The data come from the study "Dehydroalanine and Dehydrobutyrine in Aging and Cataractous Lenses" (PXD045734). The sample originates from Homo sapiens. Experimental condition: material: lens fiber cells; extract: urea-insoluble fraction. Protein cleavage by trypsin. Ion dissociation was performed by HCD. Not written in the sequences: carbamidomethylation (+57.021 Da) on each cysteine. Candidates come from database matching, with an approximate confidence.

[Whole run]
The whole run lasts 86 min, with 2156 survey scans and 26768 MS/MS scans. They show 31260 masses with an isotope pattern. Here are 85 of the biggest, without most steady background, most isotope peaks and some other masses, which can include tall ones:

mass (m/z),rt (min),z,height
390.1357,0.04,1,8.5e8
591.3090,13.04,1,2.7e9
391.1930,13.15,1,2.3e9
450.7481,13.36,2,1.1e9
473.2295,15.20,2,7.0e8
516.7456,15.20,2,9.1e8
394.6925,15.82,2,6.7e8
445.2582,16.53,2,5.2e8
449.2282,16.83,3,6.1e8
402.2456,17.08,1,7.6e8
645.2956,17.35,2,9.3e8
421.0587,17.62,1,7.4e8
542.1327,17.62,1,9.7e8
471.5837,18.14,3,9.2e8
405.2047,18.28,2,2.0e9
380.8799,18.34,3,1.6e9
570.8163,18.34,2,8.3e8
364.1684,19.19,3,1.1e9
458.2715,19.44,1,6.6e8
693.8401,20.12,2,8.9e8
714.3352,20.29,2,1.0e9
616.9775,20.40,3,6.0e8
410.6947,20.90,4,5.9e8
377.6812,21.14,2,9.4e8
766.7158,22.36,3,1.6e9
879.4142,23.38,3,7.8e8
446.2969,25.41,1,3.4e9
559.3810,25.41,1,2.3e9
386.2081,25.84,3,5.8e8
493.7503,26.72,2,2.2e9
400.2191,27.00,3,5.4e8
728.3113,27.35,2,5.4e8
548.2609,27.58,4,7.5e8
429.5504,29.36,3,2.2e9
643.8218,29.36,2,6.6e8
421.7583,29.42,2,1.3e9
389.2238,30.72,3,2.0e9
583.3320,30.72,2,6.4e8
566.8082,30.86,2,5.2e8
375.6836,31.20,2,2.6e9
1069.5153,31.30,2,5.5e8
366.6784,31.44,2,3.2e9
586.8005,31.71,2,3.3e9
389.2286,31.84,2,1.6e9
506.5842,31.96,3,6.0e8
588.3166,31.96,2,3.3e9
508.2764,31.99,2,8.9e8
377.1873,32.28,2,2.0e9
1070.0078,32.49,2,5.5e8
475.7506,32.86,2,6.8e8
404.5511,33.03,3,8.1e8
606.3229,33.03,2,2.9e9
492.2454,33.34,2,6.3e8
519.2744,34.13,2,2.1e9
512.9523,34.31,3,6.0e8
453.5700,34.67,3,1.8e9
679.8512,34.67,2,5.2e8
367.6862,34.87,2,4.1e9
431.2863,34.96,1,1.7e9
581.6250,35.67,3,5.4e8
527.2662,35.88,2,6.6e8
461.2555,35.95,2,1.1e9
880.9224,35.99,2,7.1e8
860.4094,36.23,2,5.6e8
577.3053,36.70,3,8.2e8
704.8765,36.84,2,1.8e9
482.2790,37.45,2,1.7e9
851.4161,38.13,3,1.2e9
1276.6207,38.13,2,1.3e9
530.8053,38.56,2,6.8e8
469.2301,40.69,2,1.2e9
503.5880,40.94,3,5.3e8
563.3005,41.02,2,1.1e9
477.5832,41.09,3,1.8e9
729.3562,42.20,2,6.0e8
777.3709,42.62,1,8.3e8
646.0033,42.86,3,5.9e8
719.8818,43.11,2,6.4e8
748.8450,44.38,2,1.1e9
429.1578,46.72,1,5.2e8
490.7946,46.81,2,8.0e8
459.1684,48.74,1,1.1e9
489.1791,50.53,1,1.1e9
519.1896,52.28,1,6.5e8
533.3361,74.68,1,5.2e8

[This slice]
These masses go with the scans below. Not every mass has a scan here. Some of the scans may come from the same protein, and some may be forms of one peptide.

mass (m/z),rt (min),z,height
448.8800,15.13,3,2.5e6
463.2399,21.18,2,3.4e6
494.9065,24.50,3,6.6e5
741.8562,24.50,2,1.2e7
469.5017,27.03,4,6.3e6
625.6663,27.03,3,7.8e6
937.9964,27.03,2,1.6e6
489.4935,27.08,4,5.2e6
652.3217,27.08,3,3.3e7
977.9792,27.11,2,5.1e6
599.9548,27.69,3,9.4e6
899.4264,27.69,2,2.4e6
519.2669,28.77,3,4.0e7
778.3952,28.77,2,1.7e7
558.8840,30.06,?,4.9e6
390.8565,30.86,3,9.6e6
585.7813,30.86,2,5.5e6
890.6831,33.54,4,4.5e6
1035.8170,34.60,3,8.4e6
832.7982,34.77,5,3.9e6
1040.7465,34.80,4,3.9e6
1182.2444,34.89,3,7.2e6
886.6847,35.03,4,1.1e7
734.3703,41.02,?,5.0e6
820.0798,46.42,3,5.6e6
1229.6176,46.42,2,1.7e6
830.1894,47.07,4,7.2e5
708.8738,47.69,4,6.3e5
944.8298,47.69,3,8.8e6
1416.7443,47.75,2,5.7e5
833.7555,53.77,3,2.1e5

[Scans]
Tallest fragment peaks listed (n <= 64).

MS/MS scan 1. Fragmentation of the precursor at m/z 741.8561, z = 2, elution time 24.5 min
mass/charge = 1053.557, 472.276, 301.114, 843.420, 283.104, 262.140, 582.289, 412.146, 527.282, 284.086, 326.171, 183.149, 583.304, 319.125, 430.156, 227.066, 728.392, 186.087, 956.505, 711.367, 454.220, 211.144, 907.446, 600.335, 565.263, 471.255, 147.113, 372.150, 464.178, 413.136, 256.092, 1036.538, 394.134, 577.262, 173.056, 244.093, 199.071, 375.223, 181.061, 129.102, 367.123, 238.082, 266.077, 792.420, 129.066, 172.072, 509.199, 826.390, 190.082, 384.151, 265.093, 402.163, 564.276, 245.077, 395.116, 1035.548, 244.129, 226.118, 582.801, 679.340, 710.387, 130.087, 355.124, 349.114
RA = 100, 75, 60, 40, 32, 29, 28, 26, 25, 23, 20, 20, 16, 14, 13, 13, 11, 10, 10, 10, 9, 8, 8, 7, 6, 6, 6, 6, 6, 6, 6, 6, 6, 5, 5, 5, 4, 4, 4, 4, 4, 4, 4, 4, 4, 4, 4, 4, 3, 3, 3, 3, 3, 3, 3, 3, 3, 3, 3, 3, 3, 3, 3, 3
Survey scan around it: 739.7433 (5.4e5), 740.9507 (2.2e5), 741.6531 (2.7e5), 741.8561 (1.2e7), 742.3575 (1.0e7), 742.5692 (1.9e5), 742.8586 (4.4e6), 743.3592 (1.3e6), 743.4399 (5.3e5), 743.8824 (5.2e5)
Proposed peptides:
1. EDGQPIDQQPIDK [very strong]
Labelled peaks:
m/z 129.102: y1-H2O+
m/z 130.087: y1-NH3+
m/z 147.113: y1+
m/z 173.056: internal DG
m/z 183.149: internal PI-CO
m/z 186.087: internal GQ
m/z 211.144: internal PI
m/z 226.118: internal QP
m/z 227.066: b2-H2O+
m/z 244.093: internal DQ
m/z 244.129: y2-H2O+
m/z 245.077: b2+
m/z 262.140: y2+
m/z 284.086: b3-H2O+
m/z 301.114: internal DGQ
m/z 326.171: internal PID
m/z 372.150: internal DQQ
m/z 375.223: y3+
m/z 402.163: a4+
m/z 412.146: b4-H2O+
m/z 430.156: b4+
m/z 472.276: y4+
m/z 509.199: b5-H2O+
m/z 527.282: y9++
m/z 582.289: internal PIDQQ
m/z 582.801: y10-NH3++
m/z 583.304: y5-NH3+
m/z 600.335: y5+
m/z 679.340: internal PIDQQP
m/z 710.387: y6-H2O+
m/z 711.367: y6-NH3+
m/z 728.392: y6+
m/z 826.390: y7-NH3+
m/z 843.420: y7+
m/z 956.505: y8+
m/z 1035.548: y9-H2O+
m/z 1036.538: y9-NH3+
m/z 1053.557: y9+

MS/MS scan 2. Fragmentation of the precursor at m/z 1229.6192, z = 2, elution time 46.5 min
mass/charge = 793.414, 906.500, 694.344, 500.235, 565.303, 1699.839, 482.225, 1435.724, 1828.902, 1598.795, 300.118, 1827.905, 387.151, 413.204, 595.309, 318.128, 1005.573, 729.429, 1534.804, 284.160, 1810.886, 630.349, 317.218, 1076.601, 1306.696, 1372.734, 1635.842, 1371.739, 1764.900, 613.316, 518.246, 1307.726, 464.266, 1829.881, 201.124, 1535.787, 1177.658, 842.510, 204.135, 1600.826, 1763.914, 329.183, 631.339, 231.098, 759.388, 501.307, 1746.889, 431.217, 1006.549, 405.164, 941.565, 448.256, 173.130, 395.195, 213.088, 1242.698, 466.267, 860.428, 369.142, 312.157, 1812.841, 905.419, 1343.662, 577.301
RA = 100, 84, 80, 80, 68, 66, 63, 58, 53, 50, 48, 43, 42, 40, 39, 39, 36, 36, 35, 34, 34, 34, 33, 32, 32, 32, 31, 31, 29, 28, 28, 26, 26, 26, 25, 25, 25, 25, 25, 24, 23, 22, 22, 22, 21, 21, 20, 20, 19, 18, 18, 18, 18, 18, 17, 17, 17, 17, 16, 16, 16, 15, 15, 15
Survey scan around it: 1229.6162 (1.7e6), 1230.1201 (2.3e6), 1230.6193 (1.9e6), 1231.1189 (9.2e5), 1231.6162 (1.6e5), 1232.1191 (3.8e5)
Proposed peptides:
1. ISTESIQTYEETAVIVETM[Oxidation]IGK [very strong]
Labelled peaks:
m/z 173.130: a2+
m/z 201.124: b2+
m/z 204.135: y2+
m/z 213.088: internal TE-H2O
m/z 231.098: internal TE
m/z 284.160: b3-H2O+
m/z 300.118: internal STE-H2O
m/z 317.218: y3+
m/z 318.128: internal STE
m/z 329.183: internal SIQ
m/z 405.164: internal STES
m/z 413.204: b4-H2O+
m/z 431.217: b4+
m/z 500.235: b5-H2O+
m/z 501.307: y5-CH4SO+
m/z 518.246: b5+
m/z 565.303: y5+
m/z 613.316: b6-H2O+
m/z 630.349: y6-CH4SO+
m/z 631.339: b6+
m/z 694.344: y6+
m/z 759.388: b7+
m/z 793.414: y7+
m/z 860.428: b8+
m/z 906.500: y8+
m/z 941.565: y9-CH4SO+
m/z 1005.573: y9+
m/z 1076.601: y10+
m/z 1177.658: y11+
m/z 1242.698: y12-CH4SO+
m/z 1306.696: y12+
m/z 1371.739: y13-CH4SO+
m/z 1372.734: y13-CH4SO+ iso1
m/z 1435.724: y13+
m/z 1534.804: y14-CH4SO+
m/z 1598.795: y14+
m/z 1635.842: y15-CH4SO+
m/z 1699.839: y15+
m/z 1746.889: b16-H2O+
m/z 1763.914: y16-CH4SO+
m/z 1764.900: b16+
m/z 1810.886: y16-NH3+
m/z 1827.905: y16+
m/z 1828.902: y16+ iso1

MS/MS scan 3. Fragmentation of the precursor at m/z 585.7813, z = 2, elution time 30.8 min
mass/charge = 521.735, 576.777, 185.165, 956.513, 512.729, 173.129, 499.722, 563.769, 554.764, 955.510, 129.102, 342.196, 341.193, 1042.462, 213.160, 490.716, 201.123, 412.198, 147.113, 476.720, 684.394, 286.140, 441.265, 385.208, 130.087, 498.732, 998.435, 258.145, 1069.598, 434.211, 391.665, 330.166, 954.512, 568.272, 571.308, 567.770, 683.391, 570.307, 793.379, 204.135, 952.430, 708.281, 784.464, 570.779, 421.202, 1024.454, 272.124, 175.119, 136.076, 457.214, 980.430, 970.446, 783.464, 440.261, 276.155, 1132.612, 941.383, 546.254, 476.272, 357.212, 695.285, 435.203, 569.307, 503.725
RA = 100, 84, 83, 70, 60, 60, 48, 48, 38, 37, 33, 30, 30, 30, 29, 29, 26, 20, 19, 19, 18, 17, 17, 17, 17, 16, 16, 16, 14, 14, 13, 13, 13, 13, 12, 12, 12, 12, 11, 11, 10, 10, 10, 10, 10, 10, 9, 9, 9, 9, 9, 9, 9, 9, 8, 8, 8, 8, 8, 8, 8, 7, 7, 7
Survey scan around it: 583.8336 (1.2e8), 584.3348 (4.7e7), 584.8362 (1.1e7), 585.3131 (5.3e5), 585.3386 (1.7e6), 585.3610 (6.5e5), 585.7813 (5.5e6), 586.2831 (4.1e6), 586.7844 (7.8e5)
Proposed peptides:
1. TVEVVESIEK and a calcium ion in place of two protons (+37.947 Da), position not fixed by the fragments [strong]
Labelled peaks:
m/z 129.102: y1-H2O+
m/z 130.087: y1-NH3+
m/z 147.113: y1+
m/z 173.129: a2+
m/z 201.123: b2+
m/z 258.145: y2-H2O+
m/z 276.155: y2+
m/z 330.166: b3+
m/z 412.198: y7-H2O++
m/z 421.202: y7++
m/z 476.272: y4+
m/z 476.720: y8-H2O++
m/z 576.777: prec-H2O++
m/z 952.430: y8-H2O+
m/z 970.446: y8+
m/z 1024.454: b9+

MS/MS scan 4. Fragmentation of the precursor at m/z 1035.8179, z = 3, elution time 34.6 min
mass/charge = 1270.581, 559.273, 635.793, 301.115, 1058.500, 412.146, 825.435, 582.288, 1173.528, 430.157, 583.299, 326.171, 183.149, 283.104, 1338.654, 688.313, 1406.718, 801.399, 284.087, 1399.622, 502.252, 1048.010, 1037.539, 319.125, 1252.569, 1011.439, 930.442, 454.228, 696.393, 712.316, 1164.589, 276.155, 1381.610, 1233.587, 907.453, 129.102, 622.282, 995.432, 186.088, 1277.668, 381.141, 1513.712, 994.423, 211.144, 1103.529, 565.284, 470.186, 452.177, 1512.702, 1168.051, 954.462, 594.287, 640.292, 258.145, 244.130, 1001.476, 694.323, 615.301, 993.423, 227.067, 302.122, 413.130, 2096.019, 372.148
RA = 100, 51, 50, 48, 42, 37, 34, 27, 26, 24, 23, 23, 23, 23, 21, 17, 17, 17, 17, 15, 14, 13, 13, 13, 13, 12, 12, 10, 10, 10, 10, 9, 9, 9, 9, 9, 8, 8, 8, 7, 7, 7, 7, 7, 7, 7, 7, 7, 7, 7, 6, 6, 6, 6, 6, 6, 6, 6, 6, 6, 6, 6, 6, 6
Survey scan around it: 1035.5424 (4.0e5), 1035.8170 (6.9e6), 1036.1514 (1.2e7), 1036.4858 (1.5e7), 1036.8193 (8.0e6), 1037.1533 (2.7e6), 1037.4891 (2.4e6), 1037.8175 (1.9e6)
Proposed peptides:
1. EDGQPIDQQPIDKEIEPDGAELEGPEEK [very strong]
Labelled peaks:
m/z 129.102: y1-H2O+
m/z 183.149: internal PI-CO
m/z 186.088: internal GQ
m/z 211.144: internal PI
m/z 227.067: b2-H2O+
m/z 244.130: internal DK
m/z 258.145: y2-H2O+
m/z 276.155: y2+
m/z 284.087: b3-H2O+
m/z 301.115: internal DGQ
m/z 326.171: internal PID
m/z 412.146: b4-H2O+
m/z 413.130: b4-NH3+
m/z 430.157: b4+
m/z 454.228: internal QPID
m/z 470.186: internal PDGAE
m/z 502.252: y4+
m/z 559.273: y5+
m/z 582.288: internal PIDQQ
m/z 622.282: b6-H2O+
m/z 635.793: y12++
m/z 640.292: b6+
m/z 688.313: y6+
m/z 696.393: internal PIDKEI
m/z 801.399: y7+
m/z 930.442: y8+
m/z 954.462: y26+++
m/z 993.423: b9-H2O+
m/z 994.423: b9-H2O+ iso1
m/z 995.432: b9-H2O+ iso2
m/z 1001.476: y9+
m/z 1011.439: b9+
m/z 1048.010: y19++
m/z 1058.500: y10+
m/z 1103.529: y20-NH3++
m/z 1173.528: y11+
m/z 1233.587: y22++
m/z 1252.569: y12-H2O+
m/z 1270.581: y12+
m/z 1338.654: y24++
m/z 1381.610: y13-H2O+
m/z 1399.622: y13+
m/z 1512.702: y14+
m/z 1513.712: y14+ iso1

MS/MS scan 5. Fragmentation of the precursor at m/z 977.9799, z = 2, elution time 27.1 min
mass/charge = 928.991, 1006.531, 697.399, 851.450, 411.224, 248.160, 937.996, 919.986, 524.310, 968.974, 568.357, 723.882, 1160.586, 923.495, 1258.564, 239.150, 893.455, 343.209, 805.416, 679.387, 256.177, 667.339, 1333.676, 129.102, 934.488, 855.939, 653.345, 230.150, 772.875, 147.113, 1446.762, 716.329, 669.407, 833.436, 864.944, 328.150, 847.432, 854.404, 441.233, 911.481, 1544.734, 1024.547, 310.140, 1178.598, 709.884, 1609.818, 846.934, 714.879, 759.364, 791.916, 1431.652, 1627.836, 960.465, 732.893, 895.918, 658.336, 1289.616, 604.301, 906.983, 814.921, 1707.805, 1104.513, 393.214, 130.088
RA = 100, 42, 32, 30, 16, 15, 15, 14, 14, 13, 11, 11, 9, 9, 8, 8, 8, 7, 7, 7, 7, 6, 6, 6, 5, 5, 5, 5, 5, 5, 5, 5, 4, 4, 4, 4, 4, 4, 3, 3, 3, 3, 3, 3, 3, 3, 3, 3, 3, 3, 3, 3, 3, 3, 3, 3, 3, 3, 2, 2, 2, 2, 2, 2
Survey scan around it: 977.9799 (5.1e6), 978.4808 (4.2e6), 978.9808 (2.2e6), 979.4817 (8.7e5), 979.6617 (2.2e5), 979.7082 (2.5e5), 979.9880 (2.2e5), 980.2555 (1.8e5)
Proposed peptides:
1. VRSPKEPET[Phospho]PTELYTK [very strong]
Labelled peaks:
m/z 129.102: y1-H2O+
m/z 130.088: y1-NH3+
m/z 147.113: y1+
m/z 230.150: y2-H2O+
m/z 239.150: b2-NH3+
m/z 248.160: y2+
m/z 256.177: b2+
m/z 310.140: internal PTE-H2O
m/z 328.150: internal PTE
m/z 343.209: b3+
m/z 393.214: y3-H2O+
m/z 411.224: y3+
m/z 441.233: internal PTEL
m/z 524.310: y4+
m/z 568.357: b5+
m/z 604.301: internal PTELY
m/z 653.345: y5+
m/z 667.339: b12-H3PO4++
m/z 669.407: a6+
m/z 679.387: b6-H2O+
m/z 697.399: b6+
m/z 716.329: b12++
m/z 723.882: b13-H3PO4++
m/z 772.875: b13++
m/z 805.416: b14-H3PO4++
m/z 833.436: y7-H2O+
m/z 851.450: y7+
m/z 854.404: b14++
m/z 855.939: b15-H3PO4++
m/z 895.918: b15-H2O++
m/z 923.495: b8+
m/z 928.991: prec-H3PO4++
m/z 934.488: y8-H3PO4+
m/z 968.974: prec-H2O++
m/z 1006.531: b9-H3PO4+
m/z 1104.513: b9+
m/z 1160.586: y10-H3PO4+
m/z 1258.564: y10+
m/z 1289.616: y11-H3PO4+
m/z 1333.676: b12-H3PO4+
m/z 1431.652: b12+
m/z 1446.762: b13-H3PO4+
m/z 1544.734: b13+
m/z 1609.818: b14-H3PO4+
m/z 1707.805: b14+

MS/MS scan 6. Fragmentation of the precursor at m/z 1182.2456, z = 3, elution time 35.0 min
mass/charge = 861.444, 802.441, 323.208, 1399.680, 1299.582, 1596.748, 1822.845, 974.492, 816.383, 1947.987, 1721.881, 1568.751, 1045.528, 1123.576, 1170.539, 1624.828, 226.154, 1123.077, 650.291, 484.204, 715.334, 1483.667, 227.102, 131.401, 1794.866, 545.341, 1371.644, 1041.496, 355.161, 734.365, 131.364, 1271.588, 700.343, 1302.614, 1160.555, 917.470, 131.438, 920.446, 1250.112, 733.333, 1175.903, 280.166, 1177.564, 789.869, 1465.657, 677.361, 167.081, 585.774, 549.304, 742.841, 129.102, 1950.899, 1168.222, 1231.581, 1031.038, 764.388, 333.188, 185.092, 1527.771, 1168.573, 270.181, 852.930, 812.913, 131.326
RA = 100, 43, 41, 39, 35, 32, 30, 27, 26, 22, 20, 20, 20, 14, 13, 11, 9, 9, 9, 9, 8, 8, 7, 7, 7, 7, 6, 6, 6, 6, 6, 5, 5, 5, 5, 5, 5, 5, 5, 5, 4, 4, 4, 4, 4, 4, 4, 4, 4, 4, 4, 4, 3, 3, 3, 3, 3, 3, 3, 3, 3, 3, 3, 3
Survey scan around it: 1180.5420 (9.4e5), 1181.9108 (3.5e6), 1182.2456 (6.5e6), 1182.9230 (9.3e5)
Proposed peptides:
1. RPCAMVTPGAEEPSIPEPPKPAADQDGAEVLGTR as its M+1 isotope [very strong]
Labelled peaks:
m/z 167.081: internal PS-H2O
m/z 185.092: internal PS
m/z 226.154: internal PK
m/z 227.102: internal EP
m/z 270.181: internal VLG
m/z 323.208: internal PPK
m/z 333.188: y3+
m/z 355.161: internal PGAE
m/z 484.204: internal PGAEE
m/z 545.341: y5+
m/z 549.304: internal PEPPK
m/z 585.774: b11++
m/z 650.291: b12++
m/z 700.343: y14++
m/z 715.334: b6+
m/z 733.333: b14-H2O++
m/z 764.388: y15++
m/z 789.869: b15-H2O++
m/z 802.441: y8+
m/z 812.913: y16++
m/z 816.383: b7+
m/z 852.930: y17-NH3++
m/z 861.444: y17++
m/z 917.470: y9+
m/z 974.492: y19++
m/z 1031.038: y20++
m/z 1041.496: b10+
m/z 1045.528: y10+
m/z 1123.077: y22++
m/z 1123.576: y22++ iso1
m/z 1160.555: y11+
m/z 1170.539: b11+
m/z 1175.903: prec-H2O+++
m/z 1231.581: y12+
m/z 1250.112: b24++
m/z 1271.588: a12+
m/z 1299.582: b12+
m/z 1371.644: b26++
m/z 1399.680: y14+
m/z 1465.657: b14-H2O+
m/z 1483.667: b14+
m/z 1527.771: y15+
m/z 1568.751: a15+
m/z 1596.748: b15+
m/z 1624.828: y16+
m/z 1721.881: y17+
m/z 1822.845: b17+
m/z 1947.987: y19+

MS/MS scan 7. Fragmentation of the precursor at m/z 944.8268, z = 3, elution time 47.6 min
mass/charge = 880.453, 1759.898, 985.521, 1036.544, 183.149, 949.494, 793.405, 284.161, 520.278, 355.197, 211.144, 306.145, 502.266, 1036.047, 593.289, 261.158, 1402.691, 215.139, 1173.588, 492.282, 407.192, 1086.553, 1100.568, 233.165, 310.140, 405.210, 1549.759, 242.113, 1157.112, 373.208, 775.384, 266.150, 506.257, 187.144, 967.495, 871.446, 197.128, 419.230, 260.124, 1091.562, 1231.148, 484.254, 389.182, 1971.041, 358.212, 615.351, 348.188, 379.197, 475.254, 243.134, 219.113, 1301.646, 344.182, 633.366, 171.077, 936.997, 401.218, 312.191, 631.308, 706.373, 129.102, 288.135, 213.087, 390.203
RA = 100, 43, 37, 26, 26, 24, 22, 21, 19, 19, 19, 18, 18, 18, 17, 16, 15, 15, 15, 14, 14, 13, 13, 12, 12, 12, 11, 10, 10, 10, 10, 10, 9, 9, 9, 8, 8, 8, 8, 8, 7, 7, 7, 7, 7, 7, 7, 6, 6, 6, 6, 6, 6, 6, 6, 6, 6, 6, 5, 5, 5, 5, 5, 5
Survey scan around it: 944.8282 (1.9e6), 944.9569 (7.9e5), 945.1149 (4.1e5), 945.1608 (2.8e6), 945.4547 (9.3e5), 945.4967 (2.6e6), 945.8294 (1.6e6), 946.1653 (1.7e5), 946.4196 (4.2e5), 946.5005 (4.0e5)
Proposed peptides:
1. LTSAFIETPIPLFTQSHGVSLSTGSGGK [very strong]
Labelled peaks:
m/z 129.102: y1-H2O+
m/z 183.149: internal PI-CO
m/z 187.144: a2+
m/z 197.128: b2-H2O+
m/z 211.144: internal PI
m/z 215.139: b2+
m/z 219.113: internal AF
m/z 242.113: internal TSA-H2O
m/z 243.134: internal IE
m/z 260.124: internal TSA
m/z 261.158: y3+
m/z 284.161: b3-H2O+
m/z 288.135: internal SAF-H2O
m/z 306.145: internal SAF
m/z 312.191: internal TPI
m/z 344.182: internal IET
m/z 348.188: y4+
m/z 355.197: b4-H2O+
m/z 358.212: internal PLF
m/z 373.208: b4+
m/z 390.203: internal FIE
m/z 405.210: y5+
m/z 407.192: internal TSAF
m/z 419.230: internal SAFI
m/z 475.254: y11++
m/z 492.282: a5+
m/z 502.266: b5-H2O+
m/z 506.257: y6+
m/z 520.278: b5+
m/z 593.289: y7+
m/z 615.351: b6-H2O+
m/z 633.366: b6+
m/z 706.373: y8+
m/z 775.384: y16++
m/z 793.405: y9+
m/z 871.446: y18-H2O++
m/z 880.453: y18++
m/z 936.997: y19++
m/z 949.494: y11+
m/z 985.521: y20++
m/z 1036.047: y21++
m/z 1036.544: y21++ iso1
m/z 1086.553: y12+
m/z 1091.562: y22-H2O++
m/z 1100.568: y22++
m/z 1157.112: y23++
m/z 1173.588: y13+
m/z 1301.646: y14+
m/z 1402.691: y15+
m/z 1549.759: y16+
m/z 1759.898: y18+

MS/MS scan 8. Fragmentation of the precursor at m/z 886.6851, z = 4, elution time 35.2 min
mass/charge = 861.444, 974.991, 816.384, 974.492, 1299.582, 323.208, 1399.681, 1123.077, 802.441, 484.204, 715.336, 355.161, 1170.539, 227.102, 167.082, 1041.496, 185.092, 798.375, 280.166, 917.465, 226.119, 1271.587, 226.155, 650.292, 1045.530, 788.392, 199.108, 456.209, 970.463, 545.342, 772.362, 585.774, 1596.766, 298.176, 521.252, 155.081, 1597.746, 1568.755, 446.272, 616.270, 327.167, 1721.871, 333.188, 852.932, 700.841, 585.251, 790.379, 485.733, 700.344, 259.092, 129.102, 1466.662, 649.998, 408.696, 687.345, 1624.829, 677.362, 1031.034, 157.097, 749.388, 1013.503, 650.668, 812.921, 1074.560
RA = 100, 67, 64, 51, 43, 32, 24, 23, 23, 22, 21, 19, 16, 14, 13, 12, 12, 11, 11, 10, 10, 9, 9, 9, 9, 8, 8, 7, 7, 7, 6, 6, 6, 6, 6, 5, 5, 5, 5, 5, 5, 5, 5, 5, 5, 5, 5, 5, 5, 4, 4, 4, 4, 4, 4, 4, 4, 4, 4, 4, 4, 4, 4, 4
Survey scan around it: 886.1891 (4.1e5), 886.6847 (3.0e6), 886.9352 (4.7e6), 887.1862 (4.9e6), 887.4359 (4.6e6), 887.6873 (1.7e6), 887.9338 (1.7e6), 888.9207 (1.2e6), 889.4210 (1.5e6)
Proposed peptides:
1. RPCAMVTPGAEEPSIPEPPKPAADQDGAEVLGTR [very strong]
Labelled peaks:
m/z 155.081: internal PG
m/z 157.097: internal PS-CO
m/z 167.082: internal PS-H2O
m/z 185.092: internal PS
m/z 199.108: internal TP
m/z 226.119: internal PGA
m/z 226.155: internal PK
m/z 227.102: internal EP
m/z 259.092: internal EE
m/z 280.166: internal VTP-H2O
m/z 298.176: internal VTP
m/z 323.208: internal PPK
m/z 327.167: internal TPGA
m/z 333.188: y3+
m/z 355.161: internal PGAE
m/z 408.696: b7++
m/z 446.272: y4+
m/z 484.204: internal PGAEE
m/z 485.733: b9++
m/z 521.252: b10++
m/z 545.342: y5+
m/z 585.774: b11++
m/z 616.270: b5+
m/z 649.998: y19+++
m/z 650.292: b12++
m/z 687.345: a6+
m/z 700.344: y14++
m/z 700.841: y14++ iso1
m/z 715.336: b6+
m/z 788.392: a7+
m/z 798.375: b7-H2O+
m/z 802.441: y8+
m/z 812.921: y16++
m/z 816.384: b7+
m/z 852.932: y17-NH3++
m/z 861.444: y17++
m/z 917.465: y9+
m/z 970.463: b9+
m/z 974.492: y19++
m/z 974.991: y19++ iso1
m/z 1013.503: a10+
m/z 1031.034: y20++
m/z 1041.496: b10+
m/z 1045.530: y10+
m/z 1074.560: y21++
m/z 1123.077: y22++
m/z 1170.539: b11+
m/z 1271.587: a12+
m/z 1299.582: b12+
m/z 1399.681: y14+
m/z 1597.746: b31-NH3++
m/z 1624.829: y16+
m/z 1721.871: y17+

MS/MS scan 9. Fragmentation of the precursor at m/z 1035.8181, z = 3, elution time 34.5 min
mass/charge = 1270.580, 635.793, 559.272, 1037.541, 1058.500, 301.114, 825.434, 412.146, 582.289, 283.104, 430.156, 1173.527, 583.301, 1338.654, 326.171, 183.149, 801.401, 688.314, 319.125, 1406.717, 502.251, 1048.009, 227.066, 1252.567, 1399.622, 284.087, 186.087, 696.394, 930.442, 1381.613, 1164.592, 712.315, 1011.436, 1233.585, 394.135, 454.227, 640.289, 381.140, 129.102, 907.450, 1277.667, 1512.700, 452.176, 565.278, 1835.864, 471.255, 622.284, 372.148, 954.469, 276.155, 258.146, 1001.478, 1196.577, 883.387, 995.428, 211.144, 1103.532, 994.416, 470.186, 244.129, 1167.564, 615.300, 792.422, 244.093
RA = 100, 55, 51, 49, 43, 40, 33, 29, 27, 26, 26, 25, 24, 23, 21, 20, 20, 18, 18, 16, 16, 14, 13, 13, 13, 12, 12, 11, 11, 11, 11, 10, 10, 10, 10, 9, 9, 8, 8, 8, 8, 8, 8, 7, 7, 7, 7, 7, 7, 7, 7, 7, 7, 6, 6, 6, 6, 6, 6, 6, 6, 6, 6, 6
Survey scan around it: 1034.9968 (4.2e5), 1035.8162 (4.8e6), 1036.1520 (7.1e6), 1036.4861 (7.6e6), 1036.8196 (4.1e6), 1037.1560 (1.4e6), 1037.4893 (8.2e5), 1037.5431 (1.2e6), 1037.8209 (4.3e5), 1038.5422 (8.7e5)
The same precursor as scan 4 and at about the same time. The peaks in common include scan 4's y11+, y12+, y12++, y13+, y14+, y19++, y22++ and y24++.
Proposed peptides:
1. EDGQPIDQQPIDKEIEPDGAELEGPEEK [very strong]
Labelled peaks:
m/z 129.102: y1-H2O+
m/z 183.149: internal PI-CO
m/z 186.087: internal GQ
m/z 211.144: internal PI
m/z 227.066: b2-H2O+
m/z 244.093: internal DQ
m/z 244.129: internal DK
m/z 258.146: y2-H2O+
m/z 276.155: y2+
m/z 284.087: b3-H2O+
m/z 301.114: internal DGQ
m/z 326.171: internal PID
m/z 372.148: internal DQQ
m/z 412.146: b4-H2O+
m/z 430.156: b4+
m/z 454.227: internal QPID
m/z 470.186: internal PDGAE
m/z 502.251: y4+
m/z 559.272: y5+
m/z 582.289: internal PIDQQ
m/z 622.284: b6-H2O+
m/z 635.793: y12++
m/z 640.289: b6+
m/z 688.314: y6+
m/z 696.394: internal PIDKEI
m/z 801.401: y7+
m/z 883.387: b8+
m/z 930.442: y8+
m/z 994.416: b9-NH3+
m/z 995.428: b9-NH3+ iso1
m/z 1001.478: y9+
m/z 1011.436: b9+
m/z 1048.009: y19++
m/z 1058.500: y10+
m/z 1103.532: y20-NH3++
m/z 1167.564: y21-NH3++
m/z 1173.527: y11+
m/z 1233.585: y22++
m/z 1252.567: y12-H2O+
m/z 1270.580: y12+
m/z 1338.654: y24++
m/z 1381.613: y13-H2O+
m/z 1399.622: y13+
m/z 1512.700: y14+
m/z 1835.864: b16+

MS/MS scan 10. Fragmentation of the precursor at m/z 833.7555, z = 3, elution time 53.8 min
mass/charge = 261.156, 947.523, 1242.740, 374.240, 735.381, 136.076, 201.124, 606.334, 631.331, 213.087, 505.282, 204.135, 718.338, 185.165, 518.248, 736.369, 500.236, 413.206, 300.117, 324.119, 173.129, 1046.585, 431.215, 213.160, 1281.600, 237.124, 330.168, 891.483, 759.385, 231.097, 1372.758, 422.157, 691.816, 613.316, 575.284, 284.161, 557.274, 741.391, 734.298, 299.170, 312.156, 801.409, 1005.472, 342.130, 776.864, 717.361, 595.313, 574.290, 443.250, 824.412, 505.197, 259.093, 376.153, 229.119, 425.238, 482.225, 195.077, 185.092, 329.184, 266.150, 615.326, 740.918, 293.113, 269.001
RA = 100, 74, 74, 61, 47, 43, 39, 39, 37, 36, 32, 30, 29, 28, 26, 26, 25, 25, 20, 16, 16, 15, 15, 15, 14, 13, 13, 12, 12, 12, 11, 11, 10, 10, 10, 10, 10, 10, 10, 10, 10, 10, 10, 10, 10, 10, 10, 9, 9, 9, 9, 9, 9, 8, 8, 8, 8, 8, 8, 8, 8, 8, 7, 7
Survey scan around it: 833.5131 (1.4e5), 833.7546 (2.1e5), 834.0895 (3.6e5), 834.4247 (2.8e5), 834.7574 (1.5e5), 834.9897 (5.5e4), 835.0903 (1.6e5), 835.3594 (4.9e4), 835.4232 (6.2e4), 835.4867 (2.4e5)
Proposed peptides: unidentified

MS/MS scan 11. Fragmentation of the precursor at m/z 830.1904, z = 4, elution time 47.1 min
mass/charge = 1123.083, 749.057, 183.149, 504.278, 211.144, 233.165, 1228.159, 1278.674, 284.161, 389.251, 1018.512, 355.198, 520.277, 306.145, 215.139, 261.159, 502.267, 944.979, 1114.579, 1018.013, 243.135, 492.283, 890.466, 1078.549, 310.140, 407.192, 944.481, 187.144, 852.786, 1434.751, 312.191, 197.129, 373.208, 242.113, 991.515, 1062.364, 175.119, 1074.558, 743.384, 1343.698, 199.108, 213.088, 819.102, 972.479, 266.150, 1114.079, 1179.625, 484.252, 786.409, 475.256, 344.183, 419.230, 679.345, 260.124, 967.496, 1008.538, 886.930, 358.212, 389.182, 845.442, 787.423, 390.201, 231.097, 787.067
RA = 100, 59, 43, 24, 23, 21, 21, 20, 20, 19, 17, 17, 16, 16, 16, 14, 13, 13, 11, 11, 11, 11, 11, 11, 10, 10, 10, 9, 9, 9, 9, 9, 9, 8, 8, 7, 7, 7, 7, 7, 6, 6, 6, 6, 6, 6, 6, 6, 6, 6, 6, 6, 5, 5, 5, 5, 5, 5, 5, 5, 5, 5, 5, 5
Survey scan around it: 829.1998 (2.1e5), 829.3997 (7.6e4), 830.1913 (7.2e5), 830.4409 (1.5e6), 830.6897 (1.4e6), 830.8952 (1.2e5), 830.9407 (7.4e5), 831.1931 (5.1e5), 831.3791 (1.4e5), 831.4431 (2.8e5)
Relative to scan 7, this peptide measures about 485.27 Da heavier. Recurring here: scan 7's b2+, b4+ and b5+. Moved by the same mass: scan 7's y5+ to 890.466 (y9+ here), y6+ to 991.515 (y10+ here), y7+ to 1078.549 (y11+ here), y9+ to 1278.674 (y13+ here), y11+ to 1434.751 (y15+ here).
Proposed peptides:
1. LTSAFIETPIPLFTQSHGVSLSTGSGGKDLTR [very strong]
Labelled peaks:
m/z 175.119: y1+
m/z 183.149: internal PI-CO
m/z 187.144: a2+
m/z 197.129: b2-H2O+
m/z 199.108: internal TP
m/z 211.144: internal PI
m/z 213.088: internal ET-H2O
m/z 215.139: b2+
m/z 231.097: internal ET
m/z 233.165: internal FI-CO
m/z 242.113: internal TSA-H2O
m/z 243.135: internal IE
m/z 260.124: internal TSA
m/z 261.159: internal FI
m/z 284.161: b3-H2O+
m/z 306.145: internal SAF
m/z 312.191: internal TPI
m/z 344.183: internal IET
m/z 355.198: b4-H2O+
m/z 358.212: internal PLF
m/z 373.208: b4+
m/z 389.251: y3+
m/z 390.201: internal FIE
m/z 407.192: internal TSAF
m/z 419.230: internal SAFI
m/z 492.283: a5+
m/z 502.267: b5-H2O+
m/z 504.278: y4+
m/z 520.277: b5+
m/z 749.057: y22+++
m/z 786.409: y16++
m/z 819.102: y24+++
m/z 845.442: b8-H2O+
m/z 852.786: y25+++
m/z 890.466: y9+
m/z 944.481: y19++
m/z 944.979: y19++ iso1
m/z 991.515: y10+
m/z 1018.013: y20++
m/z 1018.512: y20++ iso1
m/z 1074.558: y21++
m/z 1078.549: y11+
m/z 1114.079: y22-H2O++
m/z 1114.579: y22-NH3++
m/z 1123.083: y22++
m/z 1179.625: y23++
m/z 1228.159: y24++
m/z 1278.674: y13+
m/z 1343.698: b27++
m/z 1434.751: y15+

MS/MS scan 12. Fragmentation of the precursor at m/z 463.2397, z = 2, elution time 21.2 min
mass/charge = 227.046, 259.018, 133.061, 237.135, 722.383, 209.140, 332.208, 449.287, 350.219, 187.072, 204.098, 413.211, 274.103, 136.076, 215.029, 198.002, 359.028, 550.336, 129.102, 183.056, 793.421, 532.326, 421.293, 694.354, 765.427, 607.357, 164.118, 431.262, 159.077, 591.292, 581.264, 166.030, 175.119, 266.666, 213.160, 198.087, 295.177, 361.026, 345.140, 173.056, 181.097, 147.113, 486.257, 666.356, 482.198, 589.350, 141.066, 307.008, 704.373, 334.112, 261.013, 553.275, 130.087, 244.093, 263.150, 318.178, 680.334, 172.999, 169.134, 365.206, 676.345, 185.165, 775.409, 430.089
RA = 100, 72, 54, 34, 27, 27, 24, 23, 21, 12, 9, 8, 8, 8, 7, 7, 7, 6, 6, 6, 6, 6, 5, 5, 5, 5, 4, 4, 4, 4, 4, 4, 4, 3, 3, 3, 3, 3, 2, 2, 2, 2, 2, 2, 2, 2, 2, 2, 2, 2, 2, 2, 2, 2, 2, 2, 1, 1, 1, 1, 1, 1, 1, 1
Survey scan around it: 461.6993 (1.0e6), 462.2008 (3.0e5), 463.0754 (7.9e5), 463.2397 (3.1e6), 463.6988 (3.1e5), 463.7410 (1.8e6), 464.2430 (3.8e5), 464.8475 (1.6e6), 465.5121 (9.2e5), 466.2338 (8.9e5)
Proposed peptides:
1. HVLVTGDAN [very strong]
Labelled peaks:
m/z 133.061: y1+
m/z 141.066: internal TG-H2O
m/z 159.077: internal TG
m/z 173.056: internal GD
m/z 185.165: internal VL-CO
m/z 187.072: y2-NH3+
m/z 204.098: y2+
m/z 209.140: a2+
m/z 213.160: internal VL
m/z 237.135: b2+
m/z 244.093: internal GDA
m/z 266.666: b5-H2O++
m/z 274.103: internal TGD
m/z 295.177: b6-H2O++
m/z 332.208: b3-H2O+
m/z 345.140: internal TGDA
m/z 350.219: b3+
m/z 421.293: a4+
m/z 449.287: b4+
m/z 532.326: b5-H2O+
m/z 550.336: b5+
m/z 589.350: b6-H2O+
m/z 607.357: b6+
m/z 704.373: b7-H2O+
m/z 722.383: b7+
m/z 765.427: a8+
m/z 775.409: b8-H2O+
m/z 793.421: b8+

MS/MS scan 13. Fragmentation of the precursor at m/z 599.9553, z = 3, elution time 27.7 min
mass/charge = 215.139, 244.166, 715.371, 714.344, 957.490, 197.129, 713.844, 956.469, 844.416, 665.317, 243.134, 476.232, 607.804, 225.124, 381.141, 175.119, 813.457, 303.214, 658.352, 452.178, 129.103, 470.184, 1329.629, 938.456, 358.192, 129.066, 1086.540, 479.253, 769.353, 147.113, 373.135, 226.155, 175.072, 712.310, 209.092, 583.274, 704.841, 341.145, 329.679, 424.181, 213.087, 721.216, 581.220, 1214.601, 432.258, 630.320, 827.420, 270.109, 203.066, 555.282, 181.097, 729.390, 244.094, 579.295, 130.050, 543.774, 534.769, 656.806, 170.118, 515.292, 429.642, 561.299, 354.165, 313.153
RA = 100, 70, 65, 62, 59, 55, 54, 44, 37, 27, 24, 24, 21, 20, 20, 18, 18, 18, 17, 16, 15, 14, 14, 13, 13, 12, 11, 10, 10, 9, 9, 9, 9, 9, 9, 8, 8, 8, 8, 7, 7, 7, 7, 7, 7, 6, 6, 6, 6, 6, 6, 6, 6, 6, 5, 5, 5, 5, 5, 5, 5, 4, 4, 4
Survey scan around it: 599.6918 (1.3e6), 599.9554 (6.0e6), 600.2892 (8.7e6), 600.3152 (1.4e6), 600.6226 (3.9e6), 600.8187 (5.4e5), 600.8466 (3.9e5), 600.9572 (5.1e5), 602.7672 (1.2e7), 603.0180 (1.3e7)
Proposed peptides:
1. EIEPDGAELEGPEEKR [very strong]
Labelled peaks:
m/z 129.066: internal GA
m/z 175.119: y1+
m/z 213.087: internal PD
m/z 215.139: a2+
m/z 225.124: b2-H2O+
m/z 243.134: b2+
m/z 244.094: internal DGA
m/z 270.109: internal PDG
m/z 303.214: y2+
m/z 329.679: y5++
m/z 341.145: internal PDGA
m/z 354.165: b3-H2O+
m/z 358.192: y6++
m/z 373.135: internal DGAE
m/z 432.258: y3+
m/z 476.232: y13+++
m/z 479.253: y8++
m/z 534.769: y9-H2O++
m/z 543.774: y9++
m/z 561.299: y4+
m/z 579.295: y10++
m/z 583.274: internal PDGAEL
m/z 607.804: y11++
m/z 656.806: y12-NH3++
m/z 658.352: y5+
m/z 665.317: y12++
m/z 704.841: y13-H2O++
m/z 712.310: b7+
m/z 713.844: y13++
m/z 714.344: y13++ iso1
m/z 715.371: y6+
m/z 769.353: y14-H2O++
m/z 844.416: y7+
m/z 1086.540: y9+
m/z 1214.601: y11+
m/z 1329.629: y12+

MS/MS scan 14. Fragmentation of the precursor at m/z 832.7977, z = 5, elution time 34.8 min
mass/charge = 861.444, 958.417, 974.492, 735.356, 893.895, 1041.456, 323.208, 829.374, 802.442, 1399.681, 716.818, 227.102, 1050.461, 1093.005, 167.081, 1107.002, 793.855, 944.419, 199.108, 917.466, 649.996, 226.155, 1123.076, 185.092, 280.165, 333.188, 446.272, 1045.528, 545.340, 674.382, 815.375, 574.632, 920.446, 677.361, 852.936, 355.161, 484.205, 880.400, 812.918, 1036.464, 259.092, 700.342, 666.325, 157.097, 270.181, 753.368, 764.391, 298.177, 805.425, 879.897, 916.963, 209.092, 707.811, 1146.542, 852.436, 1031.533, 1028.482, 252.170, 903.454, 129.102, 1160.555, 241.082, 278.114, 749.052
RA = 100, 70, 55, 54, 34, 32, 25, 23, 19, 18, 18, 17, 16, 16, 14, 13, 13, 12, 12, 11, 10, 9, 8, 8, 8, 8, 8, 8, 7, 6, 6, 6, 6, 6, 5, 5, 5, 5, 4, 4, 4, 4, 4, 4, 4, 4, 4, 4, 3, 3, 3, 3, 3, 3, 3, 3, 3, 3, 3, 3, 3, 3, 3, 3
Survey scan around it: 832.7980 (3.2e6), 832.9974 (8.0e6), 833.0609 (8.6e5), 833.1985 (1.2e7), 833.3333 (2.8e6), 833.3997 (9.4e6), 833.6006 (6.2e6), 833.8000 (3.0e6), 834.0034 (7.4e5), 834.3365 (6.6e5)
Compared with scan 8, the neutral mass is about 616.24 Da heavier. The peaks in common include that scan's y10+, y14+, y14++, y16++, y17++, y19++, y19+++ and y22++. Moved by the same mass, divided by the ion's charge: that scan's b7++ to 716.818 (b12++ here), b9++ to 793.855 (b14++ here), b10++ to 829.374 (b15++ here), b11++ to 893.895 (b16++ here), b12++ to 958.417 (b17++ here).
Proposed peptides:
1. DEESRRPCAMVTPGAEEPSIPEPPKPAADQDGAEVLGTR [very strong]
Labelled peaks:
m/z 157.097: internal PS-CO
m/z 167.081: internal PS-H2O
m/z 185.092: internal PS
m/z 199.108: internal TP
m/z 209.092: internal EP-H2O
m/z 226.155: internal PK
m/z 227.102: internal EP
m/z 241.082: internal EE-H2O
m/z 259.092: internal EE
m/z 270.181: internal VLG
m/z 280.165: internal VTP-H2O
m/z 298.177: internal VTP
m/z 323.208: internal PPK
m/z 333.188: y3+
m/z 355.161: internal PGAE
m/z 446.272: y4+
m/z 484.205: internal PGAEE
m/z 545.340: y5+
m/z 574.632: y17+++
m/z 649.996: y19+++
m/z 674.382: y6+
m/z 700.342: y14++
m/z 707.811: b12-H2O++
m/z 716.818: b12++
m/z 749.052: y22+++
m/z 764.391: y15++
m/z 793.855: b14++
m/z 802.442: y8+
m/z 812.918: y16++
m/z 829.374: b15++
m/z 852.436: y17-H2O++
m/z 852.936: y17-NH3++
m/z 861.444: y17++
m/z 893.895: b16++
m/z 916.963: y18-H2O++
m/z 917.466: y9+
m/z 958.417: b17++
m/z 974.492: y19++
m/z 1041.456: b19-H2O++
m/z 1045.528: y10+
m/z 1050.461: b19++
m/z 1107.002: b20++
m/z 1123.076: y22++
m/z 1160.555: y11+
m/z 1399.681: y14+

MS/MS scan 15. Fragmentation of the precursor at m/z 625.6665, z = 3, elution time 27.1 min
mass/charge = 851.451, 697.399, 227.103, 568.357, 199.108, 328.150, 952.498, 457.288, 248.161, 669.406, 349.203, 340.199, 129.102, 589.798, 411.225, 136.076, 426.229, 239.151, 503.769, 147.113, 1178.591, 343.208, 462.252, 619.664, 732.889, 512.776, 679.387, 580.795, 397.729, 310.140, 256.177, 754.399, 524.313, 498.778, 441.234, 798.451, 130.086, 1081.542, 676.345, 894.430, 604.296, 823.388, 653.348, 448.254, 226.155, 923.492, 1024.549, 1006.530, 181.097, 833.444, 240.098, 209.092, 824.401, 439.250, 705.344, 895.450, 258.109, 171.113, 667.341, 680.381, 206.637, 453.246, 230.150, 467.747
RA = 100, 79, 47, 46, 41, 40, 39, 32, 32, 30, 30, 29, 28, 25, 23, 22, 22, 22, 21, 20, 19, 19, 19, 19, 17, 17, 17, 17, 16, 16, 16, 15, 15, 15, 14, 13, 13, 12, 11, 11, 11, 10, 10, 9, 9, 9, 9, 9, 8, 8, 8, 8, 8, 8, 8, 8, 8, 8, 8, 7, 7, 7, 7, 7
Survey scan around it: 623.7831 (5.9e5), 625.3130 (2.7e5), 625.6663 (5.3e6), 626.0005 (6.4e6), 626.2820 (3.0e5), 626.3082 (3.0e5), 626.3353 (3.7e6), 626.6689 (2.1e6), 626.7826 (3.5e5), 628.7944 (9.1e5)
Compared with scan 5, this peptide measures about 79.97 Da lighter. Recurring here: that scan's b6+, b8+, y1+, y2+, y3+, y4+, y5+ and y7+. Moved by the same mass, divided by the ion's charge: scan 5's b9+ to 1024.549, b12++ to 676.345, b13++ to 732.889, y10+ to 1178.591.
Proposed peptides:
1. VRSPKEPETPTELYTK [very strong]
Labelled peaks:
m/z 129.102: y1-H2O+
m/z 130.086: y1-NH3+
m/z 136.076: imm Y
m/z 147.113: y1+
m/z 171.113: internal TP-CO
m/z 181.097: internal TP-H2O
m/z 199.108: internal TP
m/z 209.092: internal EP-H2O
m/z 226.155: internal PK
m/z 227.103: internal EP
m/z 230.150: y2-H2O+
m/z 239.151: b2-NH3+
m/z 248.161: y2+
m/z 256.177: b2+
m/z 310.140: internal PET-H2O
m/z 328.150: internal PET
m/z 340.199: b6-H2O++
m/z 343.208: b3+
m/z 349.203: b6++
m/z 397.729: b7++
m/z 411.225: y3+
m/z 426.229: y7++
m/z 441.234: internal PTEL
m/z 453.246: b8-H2O++
m/z 462.252: b8++
m/z 467.747: y8-H2O++
m/z 503.769: b9-H2O++
m/z 512.776: b9++
m/z 524.313: y4+
m/z 568.357: b5+
m/z 580.795: y10-H2O++
m/z 589.798: y10++
m/z 604.296: internal PTELY
m/z 619.664: prec-H2O+++
m/z 653.348: y5+
m/z 667.341: b12-H2O++
m/z 669.406: a6+
m/z 676.345: b12++
m/z 679.387: b6-H2O+
m/z 697.399: b6+
m/z 705.344: internal PTELYT
m/z 732.889: b13++
m/z 754.399: y6+
m/z 833.444: y7-H2O+
m/z 851.451: y7+
m/z 923.492: b8+
m/z 952.498: y8+
m/z 1006.530: b9-H2O+
m/z 1024.549: b9+
m/z 1081.542: y9+
m/z 1178.591: y10+

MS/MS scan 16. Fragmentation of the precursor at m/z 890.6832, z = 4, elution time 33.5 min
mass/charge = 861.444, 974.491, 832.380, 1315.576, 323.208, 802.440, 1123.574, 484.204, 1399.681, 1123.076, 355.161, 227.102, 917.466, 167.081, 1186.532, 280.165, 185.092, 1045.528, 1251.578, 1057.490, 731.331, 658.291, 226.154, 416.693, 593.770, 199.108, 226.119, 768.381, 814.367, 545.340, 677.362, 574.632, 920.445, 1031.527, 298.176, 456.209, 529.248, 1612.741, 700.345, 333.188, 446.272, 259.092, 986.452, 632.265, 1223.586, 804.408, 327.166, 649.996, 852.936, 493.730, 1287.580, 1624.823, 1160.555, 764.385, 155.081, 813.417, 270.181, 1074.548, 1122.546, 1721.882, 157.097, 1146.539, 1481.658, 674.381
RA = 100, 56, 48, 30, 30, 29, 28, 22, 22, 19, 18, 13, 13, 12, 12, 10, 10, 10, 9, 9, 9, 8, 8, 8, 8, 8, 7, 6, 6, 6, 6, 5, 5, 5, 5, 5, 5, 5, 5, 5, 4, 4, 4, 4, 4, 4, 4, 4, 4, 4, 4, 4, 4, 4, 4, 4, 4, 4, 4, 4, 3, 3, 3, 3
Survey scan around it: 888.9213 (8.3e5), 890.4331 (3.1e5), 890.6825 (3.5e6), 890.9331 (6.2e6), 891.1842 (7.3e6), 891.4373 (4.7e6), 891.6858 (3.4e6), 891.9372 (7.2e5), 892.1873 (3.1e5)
Against scan 8, this peptide measures about 15.99 Da heavier. Shared peaks include scan 8's y14++, y16+, y17+, y17++, y19++, y19+++, y21++ and y22++. Shifted by that mass, divided by the ion's charge: scan 8's b5+ to 632.265, b6+ to 731.331, b7+ to 832.380, b7++ to 416.693, b9+ to 986.452.
Proposed peptides:
1. RPCAM[Oxidation]VTPGAEEPSIPEPPKPAADQDGAEVLGTR [very strong]
Labelled peaks:
m/z 155.081: internal PG
m/z 157.097: internal PS-CO
m/z 167.081: internal PS-H2O
m/z 185.092: internal PS
m/z 199.108: internal TP
m/z 226.119: internal PGA
m/z 226.154: internal PK
m/z 227.102: internal EP
m/z 259.092: internal EE
m/z 270.181: internal VLG
m/z 280.165: internal VTP-H2O
m/z 298.176: internal VTP
m/z 323.208: internal PPK
m/z 327.166: internal TPGA
m/z 333.188: y3+
m/z 355.161: internal PGAE
m/z 416.693: b7++
m/z 446.272: y4+
m/z 456.209: b8-H2O++
m/z 484.204: internal PGAEE
m/z 493.730: b9++
m/z 529.248: b10++
m/z 545.340: y5+
m/z 574.632: y17+++
m/z 593.770: b11++
m/z 632.265: b5+
m/z 649.996: y19+++
m/z 658.291: b12++
m/z 674.381: y6+
m/z 700.345: y14++
m/z 731.331: b6+
m/z 764.385: y15++
m/z 768.381: b7-CH4SO+
m/z 802.440: y8+
m/z 804.408: y16-NH3++
m/z 814.367: b7-H2O+
m/z 832.380: b7+
m/z 852.936: y17-NH3++
m/z 861.444: y17++
m/z 917.466: y9+
m/z 974.491: y19++
m/z 986.452: b9+
m/z 1045.528: y10+
m/z 1057.490: b10+
m/z 1074.548: y21++
m/z 1123.076: y22++
m/z 1123.574: y22++ iso1
m/z 1160.555: y11+
m/z 1186.532: b11+
m/z 1251.578: b12-CH4SO+
m/z 1287.580: a12+
m/z 1315.576: b12+
m/z 1399.681: y14+
m/z 1481.658: b14-H2O+
m/z 1612.741: b15+
m/z 1624.823: y16+
m/z 1721.882: y17+

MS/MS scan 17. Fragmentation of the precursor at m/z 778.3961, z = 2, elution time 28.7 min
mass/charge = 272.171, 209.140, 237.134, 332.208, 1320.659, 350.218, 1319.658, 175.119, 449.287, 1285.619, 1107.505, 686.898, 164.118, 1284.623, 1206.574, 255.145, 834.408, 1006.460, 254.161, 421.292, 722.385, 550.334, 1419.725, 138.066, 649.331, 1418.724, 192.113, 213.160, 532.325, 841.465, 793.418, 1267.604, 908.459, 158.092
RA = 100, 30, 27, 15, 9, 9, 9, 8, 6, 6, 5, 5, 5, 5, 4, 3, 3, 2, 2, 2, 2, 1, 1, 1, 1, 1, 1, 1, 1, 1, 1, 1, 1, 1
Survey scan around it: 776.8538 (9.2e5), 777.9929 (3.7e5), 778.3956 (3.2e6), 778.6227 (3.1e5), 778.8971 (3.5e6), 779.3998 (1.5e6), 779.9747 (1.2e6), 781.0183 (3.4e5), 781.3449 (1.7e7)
Against scan 12, this peptide measures about 630.31 Da heavier. The peaks in common include that scan's b2+, b3+, b4+, b5+, b7+ and b8+. Moved by the same mass: that scan's y2+ to 834.408 (y7+ here).
Proposed peptides:
1. HVLVTGDANYVDPR [very strong]
Labelled peaks:
m/z 158.092: y1-NH3+
m/z 175.119: y1+
m/z 209.140: a2+
m/z 213.160: internal VL
m/z 237.134: b2+
m/z 254.161: y2-H2O+
m/z 255.145: y2-NH3+
m/z 272.171: y2+
m/z 332.208: b3-H2O+
m/z 350.218: b3+
m/z 421.292: a4+
m/z 449.287: b4+
m/z 532.325: b5-H2O+
m/z 550.334: b5+
m/z 649.331: y5+
m/z 722.385: b7+
m/z 793.418: b8+
m/z 834.408: y7+
m/z 1006.460: y9+
m/z 1107.505: y10+
m/z 1206.574: y11+
m/z 1267.604: b12-NH3+
m/z 1284.623: b12+
m/z 1285.619: b12+ iso1
m/z 1319.658: y12+
m/z 1320.659: y12+ iso1
m/z 1418.724: y13+
m/z 1419.725: y13+ iso1

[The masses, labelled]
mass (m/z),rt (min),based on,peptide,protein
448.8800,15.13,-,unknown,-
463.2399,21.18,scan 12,HVLVTGDAN,BFSP1
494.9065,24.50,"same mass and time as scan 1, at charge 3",EDGQPIDQQPIDK,BFSP1
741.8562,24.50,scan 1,EDGQPIDQQPIDK,BFSP1
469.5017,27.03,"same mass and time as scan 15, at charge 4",VRSPKEPETPTELYTK,BFSP1
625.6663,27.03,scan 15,VRSPKEPETPTELYTK,BFSP1
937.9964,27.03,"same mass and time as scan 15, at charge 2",VRSPKEPETPTELYTK,BFSP1
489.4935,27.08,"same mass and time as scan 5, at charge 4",VRSPKEPET[Phospho]PTELYTK,BFSP1
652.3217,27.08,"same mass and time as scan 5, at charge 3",VRSPKEPET[Phospho]PTELYTK,BFSP1
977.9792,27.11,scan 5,VRSPKEPET[Phospho]PTELYTK,BFSP1
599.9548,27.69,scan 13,EIEPDGAELEGPEEKR,BFSP1
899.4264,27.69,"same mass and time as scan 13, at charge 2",EIEPDGAELEGPEEKR,BFSP1
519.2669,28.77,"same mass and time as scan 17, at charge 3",HVLVTGDANYVDPR,BFSP1
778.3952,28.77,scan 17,HVLVTGDANYVDPR,BFSP1
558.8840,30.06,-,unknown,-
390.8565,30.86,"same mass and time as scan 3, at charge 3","TVEVVESIEK and a calcium ion in place of two protons (+37.947 Da), position not fixed by the fragments",BFSP1
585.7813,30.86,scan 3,"TVEVVESIEK and a calcium ion in place of two protons (+37.947 Da), position not fixed by the fragments",BFSP1
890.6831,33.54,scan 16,RPCAM[Oxidation]VTPGAEEPSIPEPPKPAADQDGAEVLGTR,BFSP1
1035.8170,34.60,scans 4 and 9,EDGQPIDQQPIDKEIEPDGAELEGPEEK,BFSP1
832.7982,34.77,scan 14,DEESRRPCAMVTPGAEEPSIPEPPKPAADQDGAEVLGTR,BFSP1
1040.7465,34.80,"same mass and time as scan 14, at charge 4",DEESRRPCAMVTPGAEEPSIPEPPKPAADQDGAEVLGTR,BFSP1
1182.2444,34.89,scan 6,RPCAMVTPGAEEPSIPEPPKPAADQDGAEVLGTR as its M+1 isotope,BFSP1
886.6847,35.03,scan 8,RPCAMVTPGAEEPSIPEPPKPAADQDGAEVLGTR,BFSP1
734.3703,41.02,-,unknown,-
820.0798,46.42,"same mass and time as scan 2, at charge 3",ISTESIQTYEETAVIVETM[Oxidation]IGK,BFSP1
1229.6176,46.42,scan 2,ISTESIQTYEETAVIVETM[Oxidation]IGK,BFSP1
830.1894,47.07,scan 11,LTSAFIETPIPLFTQSHGVSLSTGSGGKDLTR,BFSP1
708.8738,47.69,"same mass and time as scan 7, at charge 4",LTSAFIETPIPLFTQSHGVSLSTGSGGK,BFSP1
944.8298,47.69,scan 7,LTSAFIETPIPLFTQSHGVSLSTGSGGK,BFSP1
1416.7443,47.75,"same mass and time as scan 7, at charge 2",LTSAFIETPIPLFTQSHGVSLSTGSGGK,BFSP1
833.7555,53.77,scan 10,unknown,-

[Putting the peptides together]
- Scans 1, 2, 3, 4, 5, 6, 7, 8, 9, 11, 12, 13, 14, 15, 16 and 17: 12 peptides of Filensin (BFSP1, Q12934). These scans cover residues 320-351, 452-467, 470-483, 532-560, 566-604 and 621-652 of its 665 residues.